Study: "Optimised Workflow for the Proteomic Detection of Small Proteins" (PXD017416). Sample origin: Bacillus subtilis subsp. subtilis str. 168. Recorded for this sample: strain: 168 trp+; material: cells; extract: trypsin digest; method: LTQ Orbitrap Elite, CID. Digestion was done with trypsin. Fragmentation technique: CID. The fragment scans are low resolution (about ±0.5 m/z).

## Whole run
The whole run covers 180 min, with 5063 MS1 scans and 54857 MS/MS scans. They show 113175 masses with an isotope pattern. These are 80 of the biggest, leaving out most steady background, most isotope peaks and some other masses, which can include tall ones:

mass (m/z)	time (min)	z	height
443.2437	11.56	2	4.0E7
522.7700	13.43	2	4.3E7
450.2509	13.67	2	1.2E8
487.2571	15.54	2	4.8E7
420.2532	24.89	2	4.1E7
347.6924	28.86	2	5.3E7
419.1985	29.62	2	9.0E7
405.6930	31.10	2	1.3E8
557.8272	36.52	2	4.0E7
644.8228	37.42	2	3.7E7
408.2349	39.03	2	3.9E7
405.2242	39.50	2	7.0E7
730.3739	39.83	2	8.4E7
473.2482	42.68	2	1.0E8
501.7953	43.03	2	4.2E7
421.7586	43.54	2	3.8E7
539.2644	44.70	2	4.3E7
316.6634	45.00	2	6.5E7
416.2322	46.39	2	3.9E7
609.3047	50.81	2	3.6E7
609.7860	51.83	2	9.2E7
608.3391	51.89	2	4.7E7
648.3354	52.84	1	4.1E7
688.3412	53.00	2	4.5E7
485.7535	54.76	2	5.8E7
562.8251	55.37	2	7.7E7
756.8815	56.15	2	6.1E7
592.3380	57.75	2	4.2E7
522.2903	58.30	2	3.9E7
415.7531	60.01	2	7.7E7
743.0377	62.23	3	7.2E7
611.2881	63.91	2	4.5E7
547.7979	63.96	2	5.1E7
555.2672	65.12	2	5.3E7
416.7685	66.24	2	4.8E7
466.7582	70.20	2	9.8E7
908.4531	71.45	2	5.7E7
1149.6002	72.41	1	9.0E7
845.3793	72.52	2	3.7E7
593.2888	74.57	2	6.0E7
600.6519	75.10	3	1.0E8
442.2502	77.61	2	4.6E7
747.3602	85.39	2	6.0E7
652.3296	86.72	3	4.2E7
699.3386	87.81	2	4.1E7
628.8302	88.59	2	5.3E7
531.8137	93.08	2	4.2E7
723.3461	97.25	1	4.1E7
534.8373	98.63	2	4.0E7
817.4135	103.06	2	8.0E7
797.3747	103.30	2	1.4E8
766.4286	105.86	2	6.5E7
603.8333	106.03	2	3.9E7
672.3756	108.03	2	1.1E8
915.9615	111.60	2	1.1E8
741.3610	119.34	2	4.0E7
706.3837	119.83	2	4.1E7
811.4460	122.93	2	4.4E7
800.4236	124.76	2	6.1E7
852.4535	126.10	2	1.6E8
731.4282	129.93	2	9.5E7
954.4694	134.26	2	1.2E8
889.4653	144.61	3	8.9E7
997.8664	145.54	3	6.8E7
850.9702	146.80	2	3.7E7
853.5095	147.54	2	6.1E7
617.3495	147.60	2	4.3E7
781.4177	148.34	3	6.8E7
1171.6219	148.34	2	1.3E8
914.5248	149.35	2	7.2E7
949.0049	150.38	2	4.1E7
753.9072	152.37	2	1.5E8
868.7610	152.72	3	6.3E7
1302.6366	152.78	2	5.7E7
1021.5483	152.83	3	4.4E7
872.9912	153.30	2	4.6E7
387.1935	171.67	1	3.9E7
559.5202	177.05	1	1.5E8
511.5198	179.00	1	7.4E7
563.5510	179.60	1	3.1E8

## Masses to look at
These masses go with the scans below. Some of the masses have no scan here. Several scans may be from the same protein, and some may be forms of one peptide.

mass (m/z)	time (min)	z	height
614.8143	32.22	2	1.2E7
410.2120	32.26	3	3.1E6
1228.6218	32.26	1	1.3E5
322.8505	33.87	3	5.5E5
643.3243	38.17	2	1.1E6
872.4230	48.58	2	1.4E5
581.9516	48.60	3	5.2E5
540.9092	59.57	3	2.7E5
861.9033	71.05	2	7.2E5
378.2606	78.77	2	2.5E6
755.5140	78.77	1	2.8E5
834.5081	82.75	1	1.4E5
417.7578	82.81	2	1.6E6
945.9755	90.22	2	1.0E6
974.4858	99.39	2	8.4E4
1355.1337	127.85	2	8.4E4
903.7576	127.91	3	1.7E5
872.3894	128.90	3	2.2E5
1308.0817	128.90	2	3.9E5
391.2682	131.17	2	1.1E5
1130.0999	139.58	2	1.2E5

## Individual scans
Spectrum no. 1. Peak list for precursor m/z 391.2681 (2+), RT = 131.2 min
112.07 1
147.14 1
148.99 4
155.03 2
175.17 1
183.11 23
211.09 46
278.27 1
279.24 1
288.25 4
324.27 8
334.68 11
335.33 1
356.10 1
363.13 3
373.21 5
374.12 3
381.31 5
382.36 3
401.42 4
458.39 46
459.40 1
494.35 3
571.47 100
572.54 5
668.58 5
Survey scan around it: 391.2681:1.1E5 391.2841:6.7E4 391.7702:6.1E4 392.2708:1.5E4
Suggested sequence: unknown

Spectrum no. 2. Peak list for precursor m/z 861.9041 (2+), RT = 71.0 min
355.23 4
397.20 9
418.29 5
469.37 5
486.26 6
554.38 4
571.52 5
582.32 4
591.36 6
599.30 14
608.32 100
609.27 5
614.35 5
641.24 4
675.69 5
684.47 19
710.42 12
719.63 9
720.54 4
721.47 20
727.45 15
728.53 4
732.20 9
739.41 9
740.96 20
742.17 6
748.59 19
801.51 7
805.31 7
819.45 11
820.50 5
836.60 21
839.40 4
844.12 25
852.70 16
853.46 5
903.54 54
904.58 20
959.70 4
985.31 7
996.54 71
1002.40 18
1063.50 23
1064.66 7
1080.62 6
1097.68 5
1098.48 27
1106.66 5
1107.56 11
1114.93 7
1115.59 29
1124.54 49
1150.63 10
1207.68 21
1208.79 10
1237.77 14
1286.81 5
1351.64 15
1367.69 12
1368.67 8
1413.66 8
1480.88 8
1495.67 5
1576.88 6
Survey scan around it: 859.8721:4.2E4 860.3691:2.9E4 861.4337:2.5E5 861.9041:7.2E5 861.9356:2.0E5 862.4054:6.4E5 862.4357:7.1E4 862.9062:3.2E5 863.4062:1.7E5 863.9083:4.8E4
Suggested sequence: IEENLQC[Carbamidomethyl]DLPNSYK - very high
Peak annotations: 397.20 [y3], 608.32 [y5], 721.47 [y6], 836.60 [y7], 996.54 [y8], 1124.54 [y9], 1237.77 [y10], 1351.64 [y11], 1480.88 [y12], 740.96 [y12²⁺], 486.26 [b4], 599.30 [b5], 727.45 [b6], 1002.40 [b8], 1115.59 [b9], 1413.66 [b12], 1576.88 [b13], 591.36 [y5-NH3], 819.45 [y7-NH3], 1106.66 [y9-H2O], 1107.56 [y9-NH3], 732.20 [y12-H2O²⁺], 469.37 [b4-NH3], 582.32 [b5-NH3], 710.42 [b6-NH3], 1097.68 [b9-H2O], 1098.48 [b9-NH3], 571.52 [a5], 609.27 [y5+i], 728.53 [b6+i], 820.50 [y7-NH3+i]

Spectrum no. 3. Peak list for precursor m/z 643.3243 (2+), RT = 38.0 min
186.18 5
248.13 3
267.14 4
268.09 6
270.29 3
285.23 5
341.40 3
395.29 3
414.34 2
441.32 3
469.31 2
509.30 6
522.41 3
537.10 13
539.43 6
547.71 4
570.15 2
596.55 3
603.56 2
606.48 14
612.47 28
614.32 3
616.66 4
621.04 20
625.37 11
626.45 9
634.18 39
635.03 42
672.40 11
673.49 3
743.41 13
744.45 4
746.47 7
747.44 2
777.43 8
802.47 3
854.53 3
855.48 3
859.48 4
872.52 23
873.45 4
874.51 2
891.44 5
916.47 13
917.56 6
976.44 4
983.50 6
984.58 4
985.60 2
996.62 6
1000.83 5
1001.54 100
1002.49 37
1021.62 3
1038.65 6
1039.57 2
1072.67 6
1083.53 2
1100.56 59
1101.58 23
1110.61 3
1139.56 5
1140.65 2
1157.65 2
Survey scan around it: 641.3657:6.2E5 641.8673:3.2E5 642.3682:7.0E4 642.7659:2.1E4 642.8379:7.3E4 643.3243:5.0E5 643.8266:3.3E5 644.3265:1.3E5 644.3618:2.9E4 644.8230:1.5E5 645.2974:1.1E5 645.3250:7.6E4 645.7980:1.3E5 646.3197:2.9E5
Suggested sequence: [Carbamidomethyl]-KVEEAYNFTK - moderate / K[Carbamidomethyl]VEEAYNFTK - very low
Same sequence; the site is what is uncertain.
Peak annotations (first sequence): 248.13 [y2], 395.29 [y3], 509.30 [y4], 672.40 [y5], 743.41 [y6], 872.52 [y7], 1001.54 [y8], 1100.56 [y9], 186.18 [b1], 285.23 [b2], 414.34 [b3], 614.32 [b5], 777.43 [b6], 891.44 [b7], 1038.65 [b8], 1139.56 [b9], 854.53 [y7-H2O], 855.48 [y7-NH3], 983.50 [y8-H2O], 1083.53 [y9-NH3], 267.14 [b2-H2O], 634.18 [precursor-H2O²⁺], 673.49 [y5+i], 744.45 [y6+i], 984.58 [y8-H2O+i], 1002.49 [y8+i], 1039.57 [b8+i], 1101.58 [y9+i], 1140.65 [b9+i]

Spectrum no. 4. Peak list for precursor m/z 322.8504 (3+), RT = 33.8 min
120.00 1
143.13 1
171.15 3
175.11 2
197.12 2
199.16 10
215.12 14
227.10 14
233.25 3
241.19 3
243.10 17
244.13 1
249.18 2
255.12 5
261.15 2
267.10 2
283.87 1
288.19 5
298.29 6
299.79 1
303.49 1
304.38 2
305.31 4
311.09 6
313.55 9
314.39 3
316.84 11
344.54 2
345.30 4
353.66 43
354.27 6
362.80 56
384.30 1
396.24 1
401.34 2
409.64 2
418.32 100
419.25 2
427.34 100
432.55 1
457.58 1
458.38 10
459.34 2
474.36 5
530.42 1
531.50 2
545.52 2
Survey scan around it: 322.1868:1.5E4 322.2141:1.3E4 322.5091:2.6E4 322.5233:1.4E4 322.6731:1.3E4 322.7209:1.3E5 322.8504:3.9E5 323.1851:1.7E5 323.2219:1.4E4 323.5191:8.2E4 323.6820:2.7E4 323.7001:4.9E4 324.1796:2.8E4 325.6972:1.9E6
Suggested sequence: LEEHGLLR - very high
Peak annotations: 175.11 [y1], 288.19 [y2], 458.38 [y4], 298.29 [y5²⁺], 199.16 [y5³⁺], 362.80 [y6²⁺], 427.34 [y7²⁺], 243.10 [b2], 255.12 [b4²⁺], 353.66 [y6-H2O²⁺], 418.32 [y7-H2O²⁺], 215.12 [a2], 316.84 [precursor-H2O³⁺], 459.34 [y4+i]

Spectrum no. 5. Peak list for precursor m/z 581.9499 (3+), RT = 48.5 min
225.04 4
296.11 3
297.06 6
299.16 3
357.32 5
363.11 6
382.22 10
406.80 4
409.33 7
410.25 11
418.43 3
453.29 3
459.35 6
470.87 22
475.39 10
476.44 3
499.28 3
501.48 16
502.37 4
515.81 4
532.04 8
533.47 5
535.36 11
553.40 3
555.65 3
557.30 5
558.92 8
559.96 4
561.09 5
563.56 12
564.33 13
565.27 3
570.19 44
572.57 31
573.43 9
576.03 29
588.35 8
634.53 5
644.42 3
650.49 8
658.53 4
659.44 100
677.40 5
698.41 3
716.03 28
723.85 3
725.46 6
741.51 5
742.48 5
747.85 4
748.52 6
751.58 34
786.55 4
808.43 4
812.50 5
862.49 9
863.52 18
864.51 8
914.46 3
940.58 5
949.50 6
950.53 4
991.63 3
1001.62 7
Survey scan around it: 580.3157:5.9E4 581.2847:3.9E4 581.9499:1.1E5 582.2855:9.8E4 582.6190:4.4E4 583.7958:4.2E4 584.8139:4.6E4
Suggested sequence: QNAIFTEGASHENIGR - very high
Peak annotations: 459.35 [y4], 588.35 [y5], 725.46 [y6], 812.50 [y7], 940.58 [y9], 470.87 [y9²⁺], 535.36 [y10²⁺], 659.44 [y12²⁺], 716.03 [y13²⁺], 751.58 [y14²⁺], 808.43 [y15²⁺], 650.49 [y12-H2O²⁺], 296.11 [b3-H2O], 410.25 [b4-NH3], 557.30 [b5-NH3], 501.48 [b10-H2O²⁺ or y14³⁺], 576.03 [precursor-H2O³⁺]

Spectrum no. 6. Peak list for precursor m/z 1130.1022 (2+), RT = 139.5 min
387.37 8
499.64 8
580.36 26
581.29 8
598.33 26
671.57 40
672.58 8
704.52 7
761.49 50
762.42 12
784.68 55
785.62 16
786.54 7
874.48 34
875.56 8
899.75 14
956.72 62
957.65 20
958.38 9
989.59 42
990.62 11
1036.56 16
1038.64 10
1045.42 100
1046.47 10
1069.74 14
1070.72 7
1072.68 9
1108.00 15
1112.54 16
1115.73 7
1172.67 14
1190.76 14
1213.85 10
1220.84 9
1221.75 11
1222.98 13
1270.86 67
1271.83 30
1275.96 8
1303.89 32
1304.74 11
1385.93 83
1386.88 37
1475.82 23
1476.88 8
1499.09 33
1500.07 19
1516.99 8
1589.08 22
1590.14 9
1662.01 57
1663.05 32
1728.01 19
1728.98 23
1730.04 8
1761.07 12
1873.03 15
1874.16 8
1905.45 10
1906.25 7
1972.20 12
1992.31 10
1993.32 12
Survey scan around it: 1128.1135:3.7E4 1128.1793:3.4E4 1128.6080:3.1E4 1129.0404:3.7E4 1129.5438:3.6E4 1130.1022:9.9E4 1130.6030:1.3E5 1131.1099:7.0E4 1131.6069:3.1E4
Suggested sequence: [Carbamidomethyl]-IPSGSVYIDGSGIGDIGNIVLR - high
Peak annotations: 387.37 [y3], 671.57 [y6], 784.68 [y7], 899.75 [y8], 956.72 [y9], 1069.74 [y10], 1213.85 [y12], 1270.86 [y13], 1385.93 [y14], 1499.09 [y15], 1662.01 [y16], 1761.07 [y17], 1992.31 [y20], 1045.42 [y21²⁺], 598.33 [b6], 761.49 [b7], 874.48 [b8], 989.59 [b9], 1190.76 [b12], 1303.89 [b13], 1475.82 [b15], 1873.03 [b19], 1972.20 [b20], 580.36 [b6-H2O], 1115.73 [b11-H2O], 1172.67 [b12-H2O], 581.29 [b6-H2O+i], 672.58 [y6+i], 762.42 [b7+i], 785.62 [y7+i], 875.56 [b8+i], 957.65 [y9+i], 990.62 [b9+i], 1070.72 [y10+i], 1271.83 [y13+i], 1304.74 [b13+i], 1386.88 [y14+i], 1476.88 [b15+i], 1500.07 [y15+i], 1663.05 [y16+i], 1874.16 [b19+i], 1993.32 [y20+i]

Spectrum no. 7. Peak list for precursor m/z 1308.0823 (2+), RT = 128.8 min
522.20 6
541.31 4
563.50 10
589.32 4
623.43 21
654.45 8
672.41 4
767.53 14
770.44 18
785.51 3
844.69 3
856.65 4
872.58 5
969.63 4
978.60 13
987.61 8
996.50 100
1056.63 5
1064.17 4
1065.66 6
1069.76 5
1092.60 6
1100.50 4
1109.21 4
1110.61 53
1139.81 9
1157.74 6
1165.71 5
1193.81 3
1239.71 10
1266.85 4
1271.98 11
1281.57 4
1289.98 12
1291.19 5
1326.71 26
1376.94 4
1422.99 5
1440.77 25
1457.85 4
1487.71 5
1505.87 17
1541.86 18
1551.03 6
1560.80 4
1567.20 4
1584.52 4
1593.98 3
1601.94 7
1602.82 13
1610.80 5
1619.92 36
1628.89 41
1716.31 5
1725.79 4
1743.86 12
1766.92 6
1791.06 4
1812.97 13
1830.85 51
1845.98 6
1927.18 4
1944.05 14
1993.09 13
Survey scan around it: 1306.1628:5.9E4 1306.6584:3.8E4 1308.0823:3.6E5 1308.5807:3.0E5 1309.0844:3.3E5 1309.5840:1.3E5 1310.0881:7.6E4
Suggested sequence: EGVLC[Carbamidomethyl]LLSDSTNSENPEFTMSER - very high
Peak annotations: 623.43 [y5], 770.44 [y6], 996.50 [y8], 1110.61 [y9], 1239.71 [y10], 1326.71 [y11], 1440.77 [y12], 1541.86 [y13], 1628.89 [y14], 1743.86 [y15], 1830.85 [y16], 1944.05 [y17], 1109.21 [y19²⁺], 1165.71 [y20²⁺], 672.41 [b6], 785.51 [b7], 872.58 [b8], 987.61 [b9], 1505.87 [b14], 1619.92 [b15], 1845.98 [b17], 1993.09 [b18], 978.60 [y8-H2O], 1092.60 [y9-H2O], 1610.80 [y14-H2O], 1725.79 [y15-H2O], 1812.97 [y16-H2O], 541.31 [b5-H2O], 654.45 [b6-H2O], 767.53 [b7-H2O], 969.63 [b9-H2O], 1056.63 [b10-H2O], 1157.74 [b11-H2O], 1601.94 [b15-H2O], 1602.82 [b15-NH3], 844.69 [a8]

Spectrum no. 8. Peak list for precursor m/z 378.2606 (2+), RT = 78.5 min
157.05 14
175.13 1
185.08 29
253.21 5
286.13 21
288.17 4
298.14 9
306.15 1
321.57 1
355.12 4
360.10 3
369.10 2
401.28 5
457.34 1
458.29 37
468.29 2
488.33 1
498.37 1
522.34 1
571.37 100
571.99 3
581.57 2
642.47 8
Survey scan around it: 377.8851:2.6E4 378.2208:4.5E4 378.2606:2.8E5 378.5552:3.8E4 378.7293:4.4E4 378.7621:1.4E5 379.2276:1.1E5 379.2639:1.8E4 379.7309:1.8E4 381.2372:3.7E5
Suggested sequence: LAIGLLR - very high
Peak annotations: 175.13 [y1], 288.17 [y2], 401.28 [y3], 458.29 [y4], 571.37 [y5], 286.13 [y5²⁺], 642.47 [y6], 185.08 [b2], 298.14 [b3], 355.12 [b4], 468.29 [b5], 157.05 [y1-H2O or a2]

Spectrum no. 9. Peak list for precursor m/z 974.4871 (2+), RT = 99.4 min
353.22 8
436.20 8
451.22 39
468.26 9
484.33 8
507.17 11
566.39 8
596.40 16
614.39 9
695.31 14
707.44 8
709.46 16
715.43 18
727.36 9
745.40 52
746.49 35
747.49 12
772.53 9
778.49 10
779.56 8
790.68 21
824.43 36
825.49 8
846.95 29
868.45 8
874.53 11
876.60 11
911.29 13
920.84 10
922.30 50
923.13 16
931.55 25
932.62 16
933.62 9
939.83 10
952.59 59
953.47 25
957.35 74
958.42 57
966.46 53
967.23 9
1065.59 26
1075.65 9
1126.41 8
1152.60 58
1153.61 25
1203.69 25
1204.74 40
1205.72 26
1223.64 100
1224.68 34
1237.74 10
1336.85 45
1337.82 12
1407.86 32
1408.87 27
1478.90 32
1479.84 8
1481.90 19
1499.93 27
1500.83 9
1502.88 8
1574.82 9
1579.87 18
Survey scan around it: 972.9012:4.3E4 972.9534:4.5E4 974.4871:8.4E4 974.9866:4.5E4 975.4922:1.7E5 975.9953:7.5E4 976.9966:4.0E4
Suggested sequence: [Carbamidomethyl]-VTILC[Carbamidomethyl]TGSQGEPMAALSR - low
Peak annotations: 874.53 [y8], 931.55 [y9], 484.33 [b4], 1502.88 [b14], 353.22 [b3-H2O], 727.36 [b6-H2O], 745.40 [y7 or b6], 1203.69 [y12 or b11], 966.46 [precursor-NH3²⁺], 932.62 [y9+i]

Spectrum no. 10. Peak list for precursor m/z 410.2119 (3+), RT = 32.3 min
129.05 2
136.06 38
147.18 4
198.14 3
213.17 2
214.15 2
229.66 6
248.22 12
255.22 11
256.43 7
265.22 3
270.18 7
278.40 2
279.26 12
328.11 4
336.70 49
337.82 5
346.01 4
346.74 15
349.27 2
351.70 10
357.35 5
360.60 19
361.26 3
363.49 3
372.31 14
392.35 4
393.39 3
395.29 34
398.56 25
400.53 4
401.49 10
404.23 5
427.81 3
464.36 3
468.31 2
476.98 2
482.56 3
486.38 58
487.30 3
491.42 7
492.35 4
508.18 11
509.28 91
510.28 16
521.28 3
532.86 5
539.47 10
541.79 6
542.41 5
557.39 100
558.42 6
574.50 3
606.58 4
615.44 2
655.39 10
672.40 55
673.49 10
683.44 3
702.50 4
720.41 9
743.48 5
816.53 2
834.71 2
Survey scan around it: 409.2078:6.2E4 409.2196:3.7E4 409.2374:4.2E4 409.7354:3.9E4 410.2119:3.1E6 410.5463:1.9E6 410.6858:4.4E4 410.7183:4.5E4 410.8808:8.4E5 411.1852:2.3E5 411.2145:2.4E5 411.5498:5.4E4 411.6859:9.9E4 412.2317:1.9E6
Suggested sequence: KVEEAYNFTK - very high
Peak annotations: 147.18 [y1], 248.22 [y2], 395.29 [y3], 509.28 [y4], 255.22 [y4²⁺], 672.40 [y5], 336.70 [y5²⁺], 743.48 [y6], 372.31 [y6²⁺], 357.35 [b3], 486.38 [b4], 557.39 [b5], 279.26 [b5²⁺], 720.41 [b6], 360.60 [b6²⁺], 655.39 [y5-NH3], 468.31 [b4-H2O], 351.70 [b6-H2O²⁺], 136.06 [immonium Y], 487.30 [b4+i], 510.28 [y4+i], 558.42 [b5+i], 673.49 [y5+i]

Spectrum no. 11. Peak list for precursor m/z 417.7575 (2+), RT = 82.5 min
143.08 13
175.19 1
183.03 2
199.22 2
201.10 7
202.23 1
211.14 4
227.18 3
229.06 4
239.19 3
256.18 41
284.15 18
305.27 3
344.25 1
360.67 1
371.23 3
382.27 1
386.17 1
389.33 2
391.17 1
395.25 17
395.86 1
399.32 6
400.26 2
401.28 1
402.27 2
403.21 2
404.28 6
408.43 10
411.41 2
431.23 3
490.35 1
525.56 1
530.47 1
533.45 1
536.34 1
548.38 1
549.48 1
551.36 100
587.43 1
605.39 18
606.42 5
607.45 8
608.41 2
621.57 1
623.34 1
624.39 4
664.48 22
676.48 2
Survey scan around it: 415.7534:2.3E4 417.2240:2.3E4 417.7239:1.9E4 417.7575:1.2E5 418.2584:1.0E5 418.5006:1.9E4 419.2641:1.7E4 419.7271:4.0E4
Suggested sequence: [Carbamidomethyl]-ILFVGTK - high
Peak annotations: 305.27 [y3], 404.28 [y4], 551.36 [y5], 664.48 [y6], 284.15 [b2], 431.23 [b3], 143.08 [a1], 256.18 [a2], 403.21 [a3]

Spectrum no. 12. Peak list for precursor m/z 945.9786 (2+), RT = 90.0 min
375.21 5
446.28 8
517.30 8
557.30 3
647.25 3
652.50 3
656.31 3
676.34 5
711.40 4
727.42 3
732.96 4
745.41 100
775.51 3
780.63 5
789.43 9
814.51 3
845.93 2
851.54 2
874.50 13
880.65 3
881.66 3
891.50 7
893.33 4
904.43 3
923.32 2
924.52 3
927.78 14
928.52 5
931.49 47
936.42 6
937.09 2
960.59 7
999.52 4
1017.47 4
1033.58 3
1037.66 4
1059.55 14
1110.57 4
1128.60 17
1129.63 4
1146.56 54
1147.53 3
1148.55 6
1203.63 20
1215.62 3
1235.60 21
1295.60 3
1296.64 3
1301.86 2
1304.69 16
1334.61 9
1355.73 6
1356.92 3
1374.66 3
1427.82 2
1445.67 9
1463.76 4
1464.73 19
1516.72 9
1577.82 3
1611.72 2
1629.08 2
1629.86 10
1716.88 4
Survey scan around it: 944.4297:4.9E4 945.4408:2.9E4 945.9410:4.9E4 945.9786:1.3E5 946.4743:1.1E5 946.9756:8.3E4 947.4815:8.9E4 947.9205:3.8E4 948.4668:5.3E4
Suggested sequence: VTILC[Carbamidomethyl]TGSQGEPMAALSR - very high
Peak annotations: 375.21 [y3], 446.28 [y4], 517.30 [y5], 874.50 [y8], 931.49 [y9], 1059.55 [y10], 1146.56 [y11], 1203.63 [y12], 1304.69 [y13], 1464.73 [y14], 732.96 [y14²⁺], 1577.82 [y15], 789.43 [y15²⁺], 845.93 [y16²⁺], 960.59 [b9], 1017.47 [b10], 1374.66 [b13], 1445.67 [b14], 1516.72 [b15], 1629.86 [b16], 1716.88 [b17], 814.51 [b8-H2O], 999.52 [b10-H2O], 1427.82 [b14-H2O], 1611.72 [b16-H2O], 1215.62 [a12], 745.41 [y7 or b7], 1128.60 [b11-H2O or y11-H2O], 937.09 [precursor-H2O²⁺], 1147.53 [y11+i]

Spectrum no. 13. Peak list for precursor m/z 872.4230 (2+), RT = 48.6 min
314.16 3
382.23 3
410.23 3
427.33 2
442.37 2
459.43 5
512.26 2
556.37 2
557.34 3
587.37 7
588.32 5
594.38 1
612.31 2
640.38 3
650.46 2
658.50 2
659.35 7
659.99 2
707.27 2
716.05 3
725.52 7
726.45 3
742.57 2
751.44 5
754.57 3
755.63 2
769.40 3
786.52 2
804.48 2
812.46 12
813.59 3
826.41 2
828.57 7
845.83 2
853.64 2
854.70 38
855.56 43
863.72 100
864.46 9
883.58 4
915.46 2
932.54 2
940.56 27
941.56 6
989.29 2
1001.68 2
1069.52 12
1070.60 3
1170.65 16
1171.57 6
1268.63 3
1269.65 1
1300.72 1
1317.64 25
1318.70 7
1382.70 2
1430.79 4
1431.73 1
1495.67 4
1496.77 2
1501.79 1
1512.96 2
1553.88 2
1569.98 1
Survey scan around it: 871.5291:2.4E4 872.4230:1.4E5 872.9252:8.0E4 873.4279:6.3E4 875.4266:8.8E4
The same neutral mass as scan 5, in a different charge state and at about the same time. The peaks in common include that scan's y4, y6, y7, y9, y12²⁺, y13²⁺ and y14²⁺.
Suggested sequence: QNAIFTEGASHENIGR - very high
Peak annotations: 459.43 [y4], 725.52 [y6], 812.46 [y7], 883.58 [y8], 940.56 [y9], 1069.52 [y10], 1170.65 [y11], 1317.64 [y12], 659.35 [y12²⁺], 1430.79 [y13], 716.05 [y13²⁺], 751.44 [y14²⁺], 314.16 [b3], 932.54 [b9], 410.23 [b4-NH3], 557.34 [b5-NH3], 658.50 [b6-NH3], 786.52 [b7-H2O], 1001.68 [b10-H2O], 1268.63 [b12-NH3], 1495.67 [b14-NH3], 863.72 [precursor-H2O²⁺], 726.45 [y6+i], 813.59 [y7+i], 941.56 [y9+i], 1070.60 [y10+i], 1171.57 [y11+i], 1269.65 [b12-NH3+i], 1318.70 [y12+i], 1431.73 [y13+i], 1496.77 [b14-NH3+i]

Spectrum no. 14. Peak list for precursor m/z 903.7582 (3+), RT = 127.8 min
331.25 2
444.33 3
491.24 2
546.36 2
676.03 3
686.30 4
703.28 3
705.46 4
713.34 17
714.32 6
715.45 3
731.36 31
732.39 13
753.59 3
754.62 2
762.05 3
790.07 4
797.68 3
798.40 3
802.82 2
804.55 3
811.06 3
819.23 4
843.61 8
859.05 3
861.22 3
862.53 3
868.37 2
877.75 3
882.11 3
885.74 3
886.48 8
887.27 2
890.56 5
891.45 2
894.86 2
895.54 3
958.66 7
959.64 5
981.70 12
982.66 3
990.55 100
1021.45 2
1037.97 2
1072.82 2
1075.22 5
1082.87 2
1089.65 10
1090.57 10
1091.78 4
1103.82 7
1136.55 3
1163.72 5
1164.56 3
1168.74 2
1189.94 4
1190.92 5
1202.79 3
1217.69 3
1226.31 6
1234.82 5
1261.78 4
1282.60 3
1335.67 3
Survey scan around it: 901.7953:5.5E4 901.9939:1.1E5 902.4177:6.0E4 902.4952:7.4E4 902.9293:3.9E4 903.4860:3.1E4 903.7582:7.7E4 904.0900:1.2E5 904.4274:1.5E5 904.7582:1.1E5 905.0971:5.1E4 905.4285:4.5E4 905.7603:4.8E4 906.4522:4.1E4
Suggested sequence: LATDC[Carbamidomethyl]GIPEENC[Carbamidomethyl]FIMDNGEVLALK - high
Peak annotations: 331.25 [y3], 444.33 [y4], 843.61 [y8], 958.66 [y9], 1089.65 [y10], 1202.79 [y11], 731.36 [b7], 713.34 [b7-H2O], 714.32 [b7-H2O+i], 732.39 [b7+i], 959.64 [y9+i]

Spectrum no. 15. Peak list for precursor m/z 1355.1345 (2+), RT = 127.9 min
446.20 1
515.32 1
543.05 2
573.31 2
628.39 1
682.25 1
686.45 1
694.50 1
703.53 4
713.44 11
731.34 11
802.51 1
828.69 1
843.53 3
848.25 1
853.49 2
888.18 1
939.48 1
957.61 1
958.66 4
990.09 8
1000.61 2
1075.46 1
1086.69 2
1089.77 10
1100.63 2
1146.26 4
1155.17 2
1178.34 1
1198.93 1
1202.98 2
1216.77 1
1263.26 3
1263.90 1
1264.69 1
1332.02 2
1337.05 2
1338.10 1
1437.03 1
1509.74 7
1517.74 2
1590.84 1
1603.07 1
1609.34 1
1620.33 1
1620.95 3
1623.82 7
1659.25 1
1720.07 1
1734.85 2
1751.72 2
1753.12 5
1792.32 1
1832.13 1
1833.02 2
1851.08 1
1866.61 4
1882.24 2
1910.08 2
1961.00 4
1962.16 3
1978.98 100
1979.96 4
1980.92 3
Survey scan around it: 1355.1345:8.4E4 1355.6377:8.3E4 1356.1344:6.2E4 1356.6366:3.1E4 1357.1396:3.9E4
The same neutral mass as scan 14, at another charge and at about the same time. The peaks in common include scan 14's b7, y8, y9 and y10.
Suggested sequence: LATDC[Carbamidomethyl]GIPEENC[Carbamidomethyl]FIMDNGEVLALK - very high
Peak annotations: 843.53 [y8], 958.66 [y9], 1089.77 [y10], 1509.74 [y13], 1623.82 [y14], 1753.12 [y15], 1978.98 [y17], 990.09 [y17²⁺], 1263.26 [y22²⁺], 731.34 [b7], 1086.69 [b10], 1620.95 [b14], 1866.61 [b16], 1961.00 [y17-H2O], 1146.26 [y20-H2O²⁺], 713.44 [b7-H2O], 703.53 [a7], 1962.16 [y17-H2O+i], 1979.96 [y17+i]

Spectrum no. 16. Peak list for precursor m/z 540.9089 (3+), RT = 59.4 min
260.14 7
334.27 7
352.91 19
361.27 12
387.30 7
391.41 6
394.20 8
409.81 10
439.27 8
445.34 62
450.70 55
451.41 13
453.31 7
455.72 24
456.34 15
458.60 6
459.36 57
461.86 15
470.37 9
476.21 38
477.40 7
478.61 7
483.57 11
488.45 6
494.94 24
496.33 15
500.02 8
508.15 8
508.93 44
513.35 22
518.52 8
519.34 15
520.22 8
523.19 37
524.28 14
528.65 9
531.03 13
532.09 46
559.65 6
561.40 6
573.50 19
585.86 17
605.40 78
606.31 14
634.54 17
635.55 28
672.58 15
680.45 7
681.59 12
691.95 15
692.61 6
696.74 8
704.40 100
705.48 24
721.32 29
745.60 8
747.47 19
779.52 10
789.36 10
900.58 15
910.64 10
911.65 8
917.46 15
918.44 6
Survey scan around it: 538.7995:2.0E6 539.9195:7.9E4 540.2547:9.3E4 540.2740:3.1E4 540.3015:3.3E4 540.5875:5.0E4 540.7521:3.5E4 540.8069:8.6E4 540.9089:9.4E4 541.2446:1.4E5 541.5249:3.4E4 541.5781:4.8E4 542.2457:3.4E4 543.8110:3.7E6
Suggested sequence: MKDGEC[Carbamidomethyl]PVVEWDR - very high
Peak annotations: 476.21 [y3], 605.40 [y4], 704.40 [y5], 900.58 [y7], 450.70 [y7²⁺], 531.03 [y8²⁺], 681.59 [y11²⁺], 745.60 [y12²⁺], 260.14 [b2], 561.40 [b5], 721.32 [b6], 361.27 [b6²⁺], 409.81 [b7²⁺], 917.46 [b8], 459.36 [b8²⁺], 508.93 [b9²⁺], 573.50 [b10²⁺], 352.91 [y5²⁺ or b6-NH3²⁺], 477.40 [y3+i], 606.31 [y4+i], 705.48 [y5+i], 918.44 [b8+i]

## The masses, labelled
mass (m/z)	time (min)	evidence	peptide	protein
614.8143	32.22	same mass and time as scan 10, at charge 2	KVEEAYNFTK	rpsB
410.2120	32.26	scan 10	KVEEAYNFTK	rpsB
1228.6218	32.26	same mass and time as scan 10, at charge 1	KVEEAYNFTK	rpsB
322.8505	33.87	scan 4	LEEHGLLR	rnjA
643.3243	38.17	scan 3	[Carbamidomethyl]-KVEEAYNFTK (site uncertain)	rpsB
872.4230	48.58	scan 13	QNAIFTEGASHENIGR	yobK
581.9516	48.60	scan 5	QNAIFTEGASHENIGR	yobK
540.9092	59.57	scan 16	MKDGEC[Carbamidomethyl]PVVEWDR	yobK
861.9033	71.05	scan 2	IEENLQC[Carbamidomethyl]DLPNSYK	yobK
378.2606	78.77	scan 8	LAIGLLR	rnjA
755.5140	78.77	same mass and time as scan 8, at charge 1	LAIGLLR	rnjA
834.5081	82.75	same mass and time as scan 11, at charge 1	[Carbamidomethyl]-ILFVGTK	rpsB
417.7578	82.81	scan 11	[Carbamidomethyl]-ILFVGTK	rpsB
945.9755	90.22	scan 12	VTILC[Carbamidomethyl]TGSQGEPMAALSR	rnjA
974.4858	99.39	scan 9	[Carbamidomethyl]-VTILC[Carbamidomethyl]TGSQGEPMAALSR (only a guess)	rnjA, if the peptide is right
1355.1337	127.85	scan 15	LATDC[Carbamidomethyl]GIPEENC[Carbamidomethyl]FIMDNGEVLALK	rnjA
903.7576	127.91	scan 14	LATDC[Carbamidomethyl]GIPEENC[Carbamidomethyl]FIMDNGEVLALK	rnjA
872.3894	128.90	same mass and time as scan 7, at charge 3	EGVLC[Carbamidomethyl]LLSDSTNSENPEFTMSER	rnjA
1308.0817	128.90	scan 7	EGVLC[Carbamidomethyl]LLSDSTNSENPEFTMSER	rnjA
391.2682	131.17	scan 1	not assigned	-
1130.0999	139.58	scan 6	[Carbamidomethyl]-IPSGSVYIDGSGIGDIGNIVLR	rnjA

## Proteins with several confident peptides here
- Scans 2, 5, 13 and 16: 3 peptides of Immunity protein YobK (yobK, O34596). These scans cover residues 15-44 and 105-117 of its 152 residues.
- Scans 3, 10 and 11: 2 peptides of Small ribosomal subunit protein uS2 (rpsB, P21464). These scans cover residues 49-58 and 67-73 of its 246 residues.
- Scans 4, 6, 7, 8, 12, 14 and 15: 6 peptides of Ribonuclease J1 (rnjA, Q45493). These scans cover residues 99-105, 108-115, 187-209, 293-310, 402-425 and 435-456 of its 555 residues. Scan 9 may belong here too.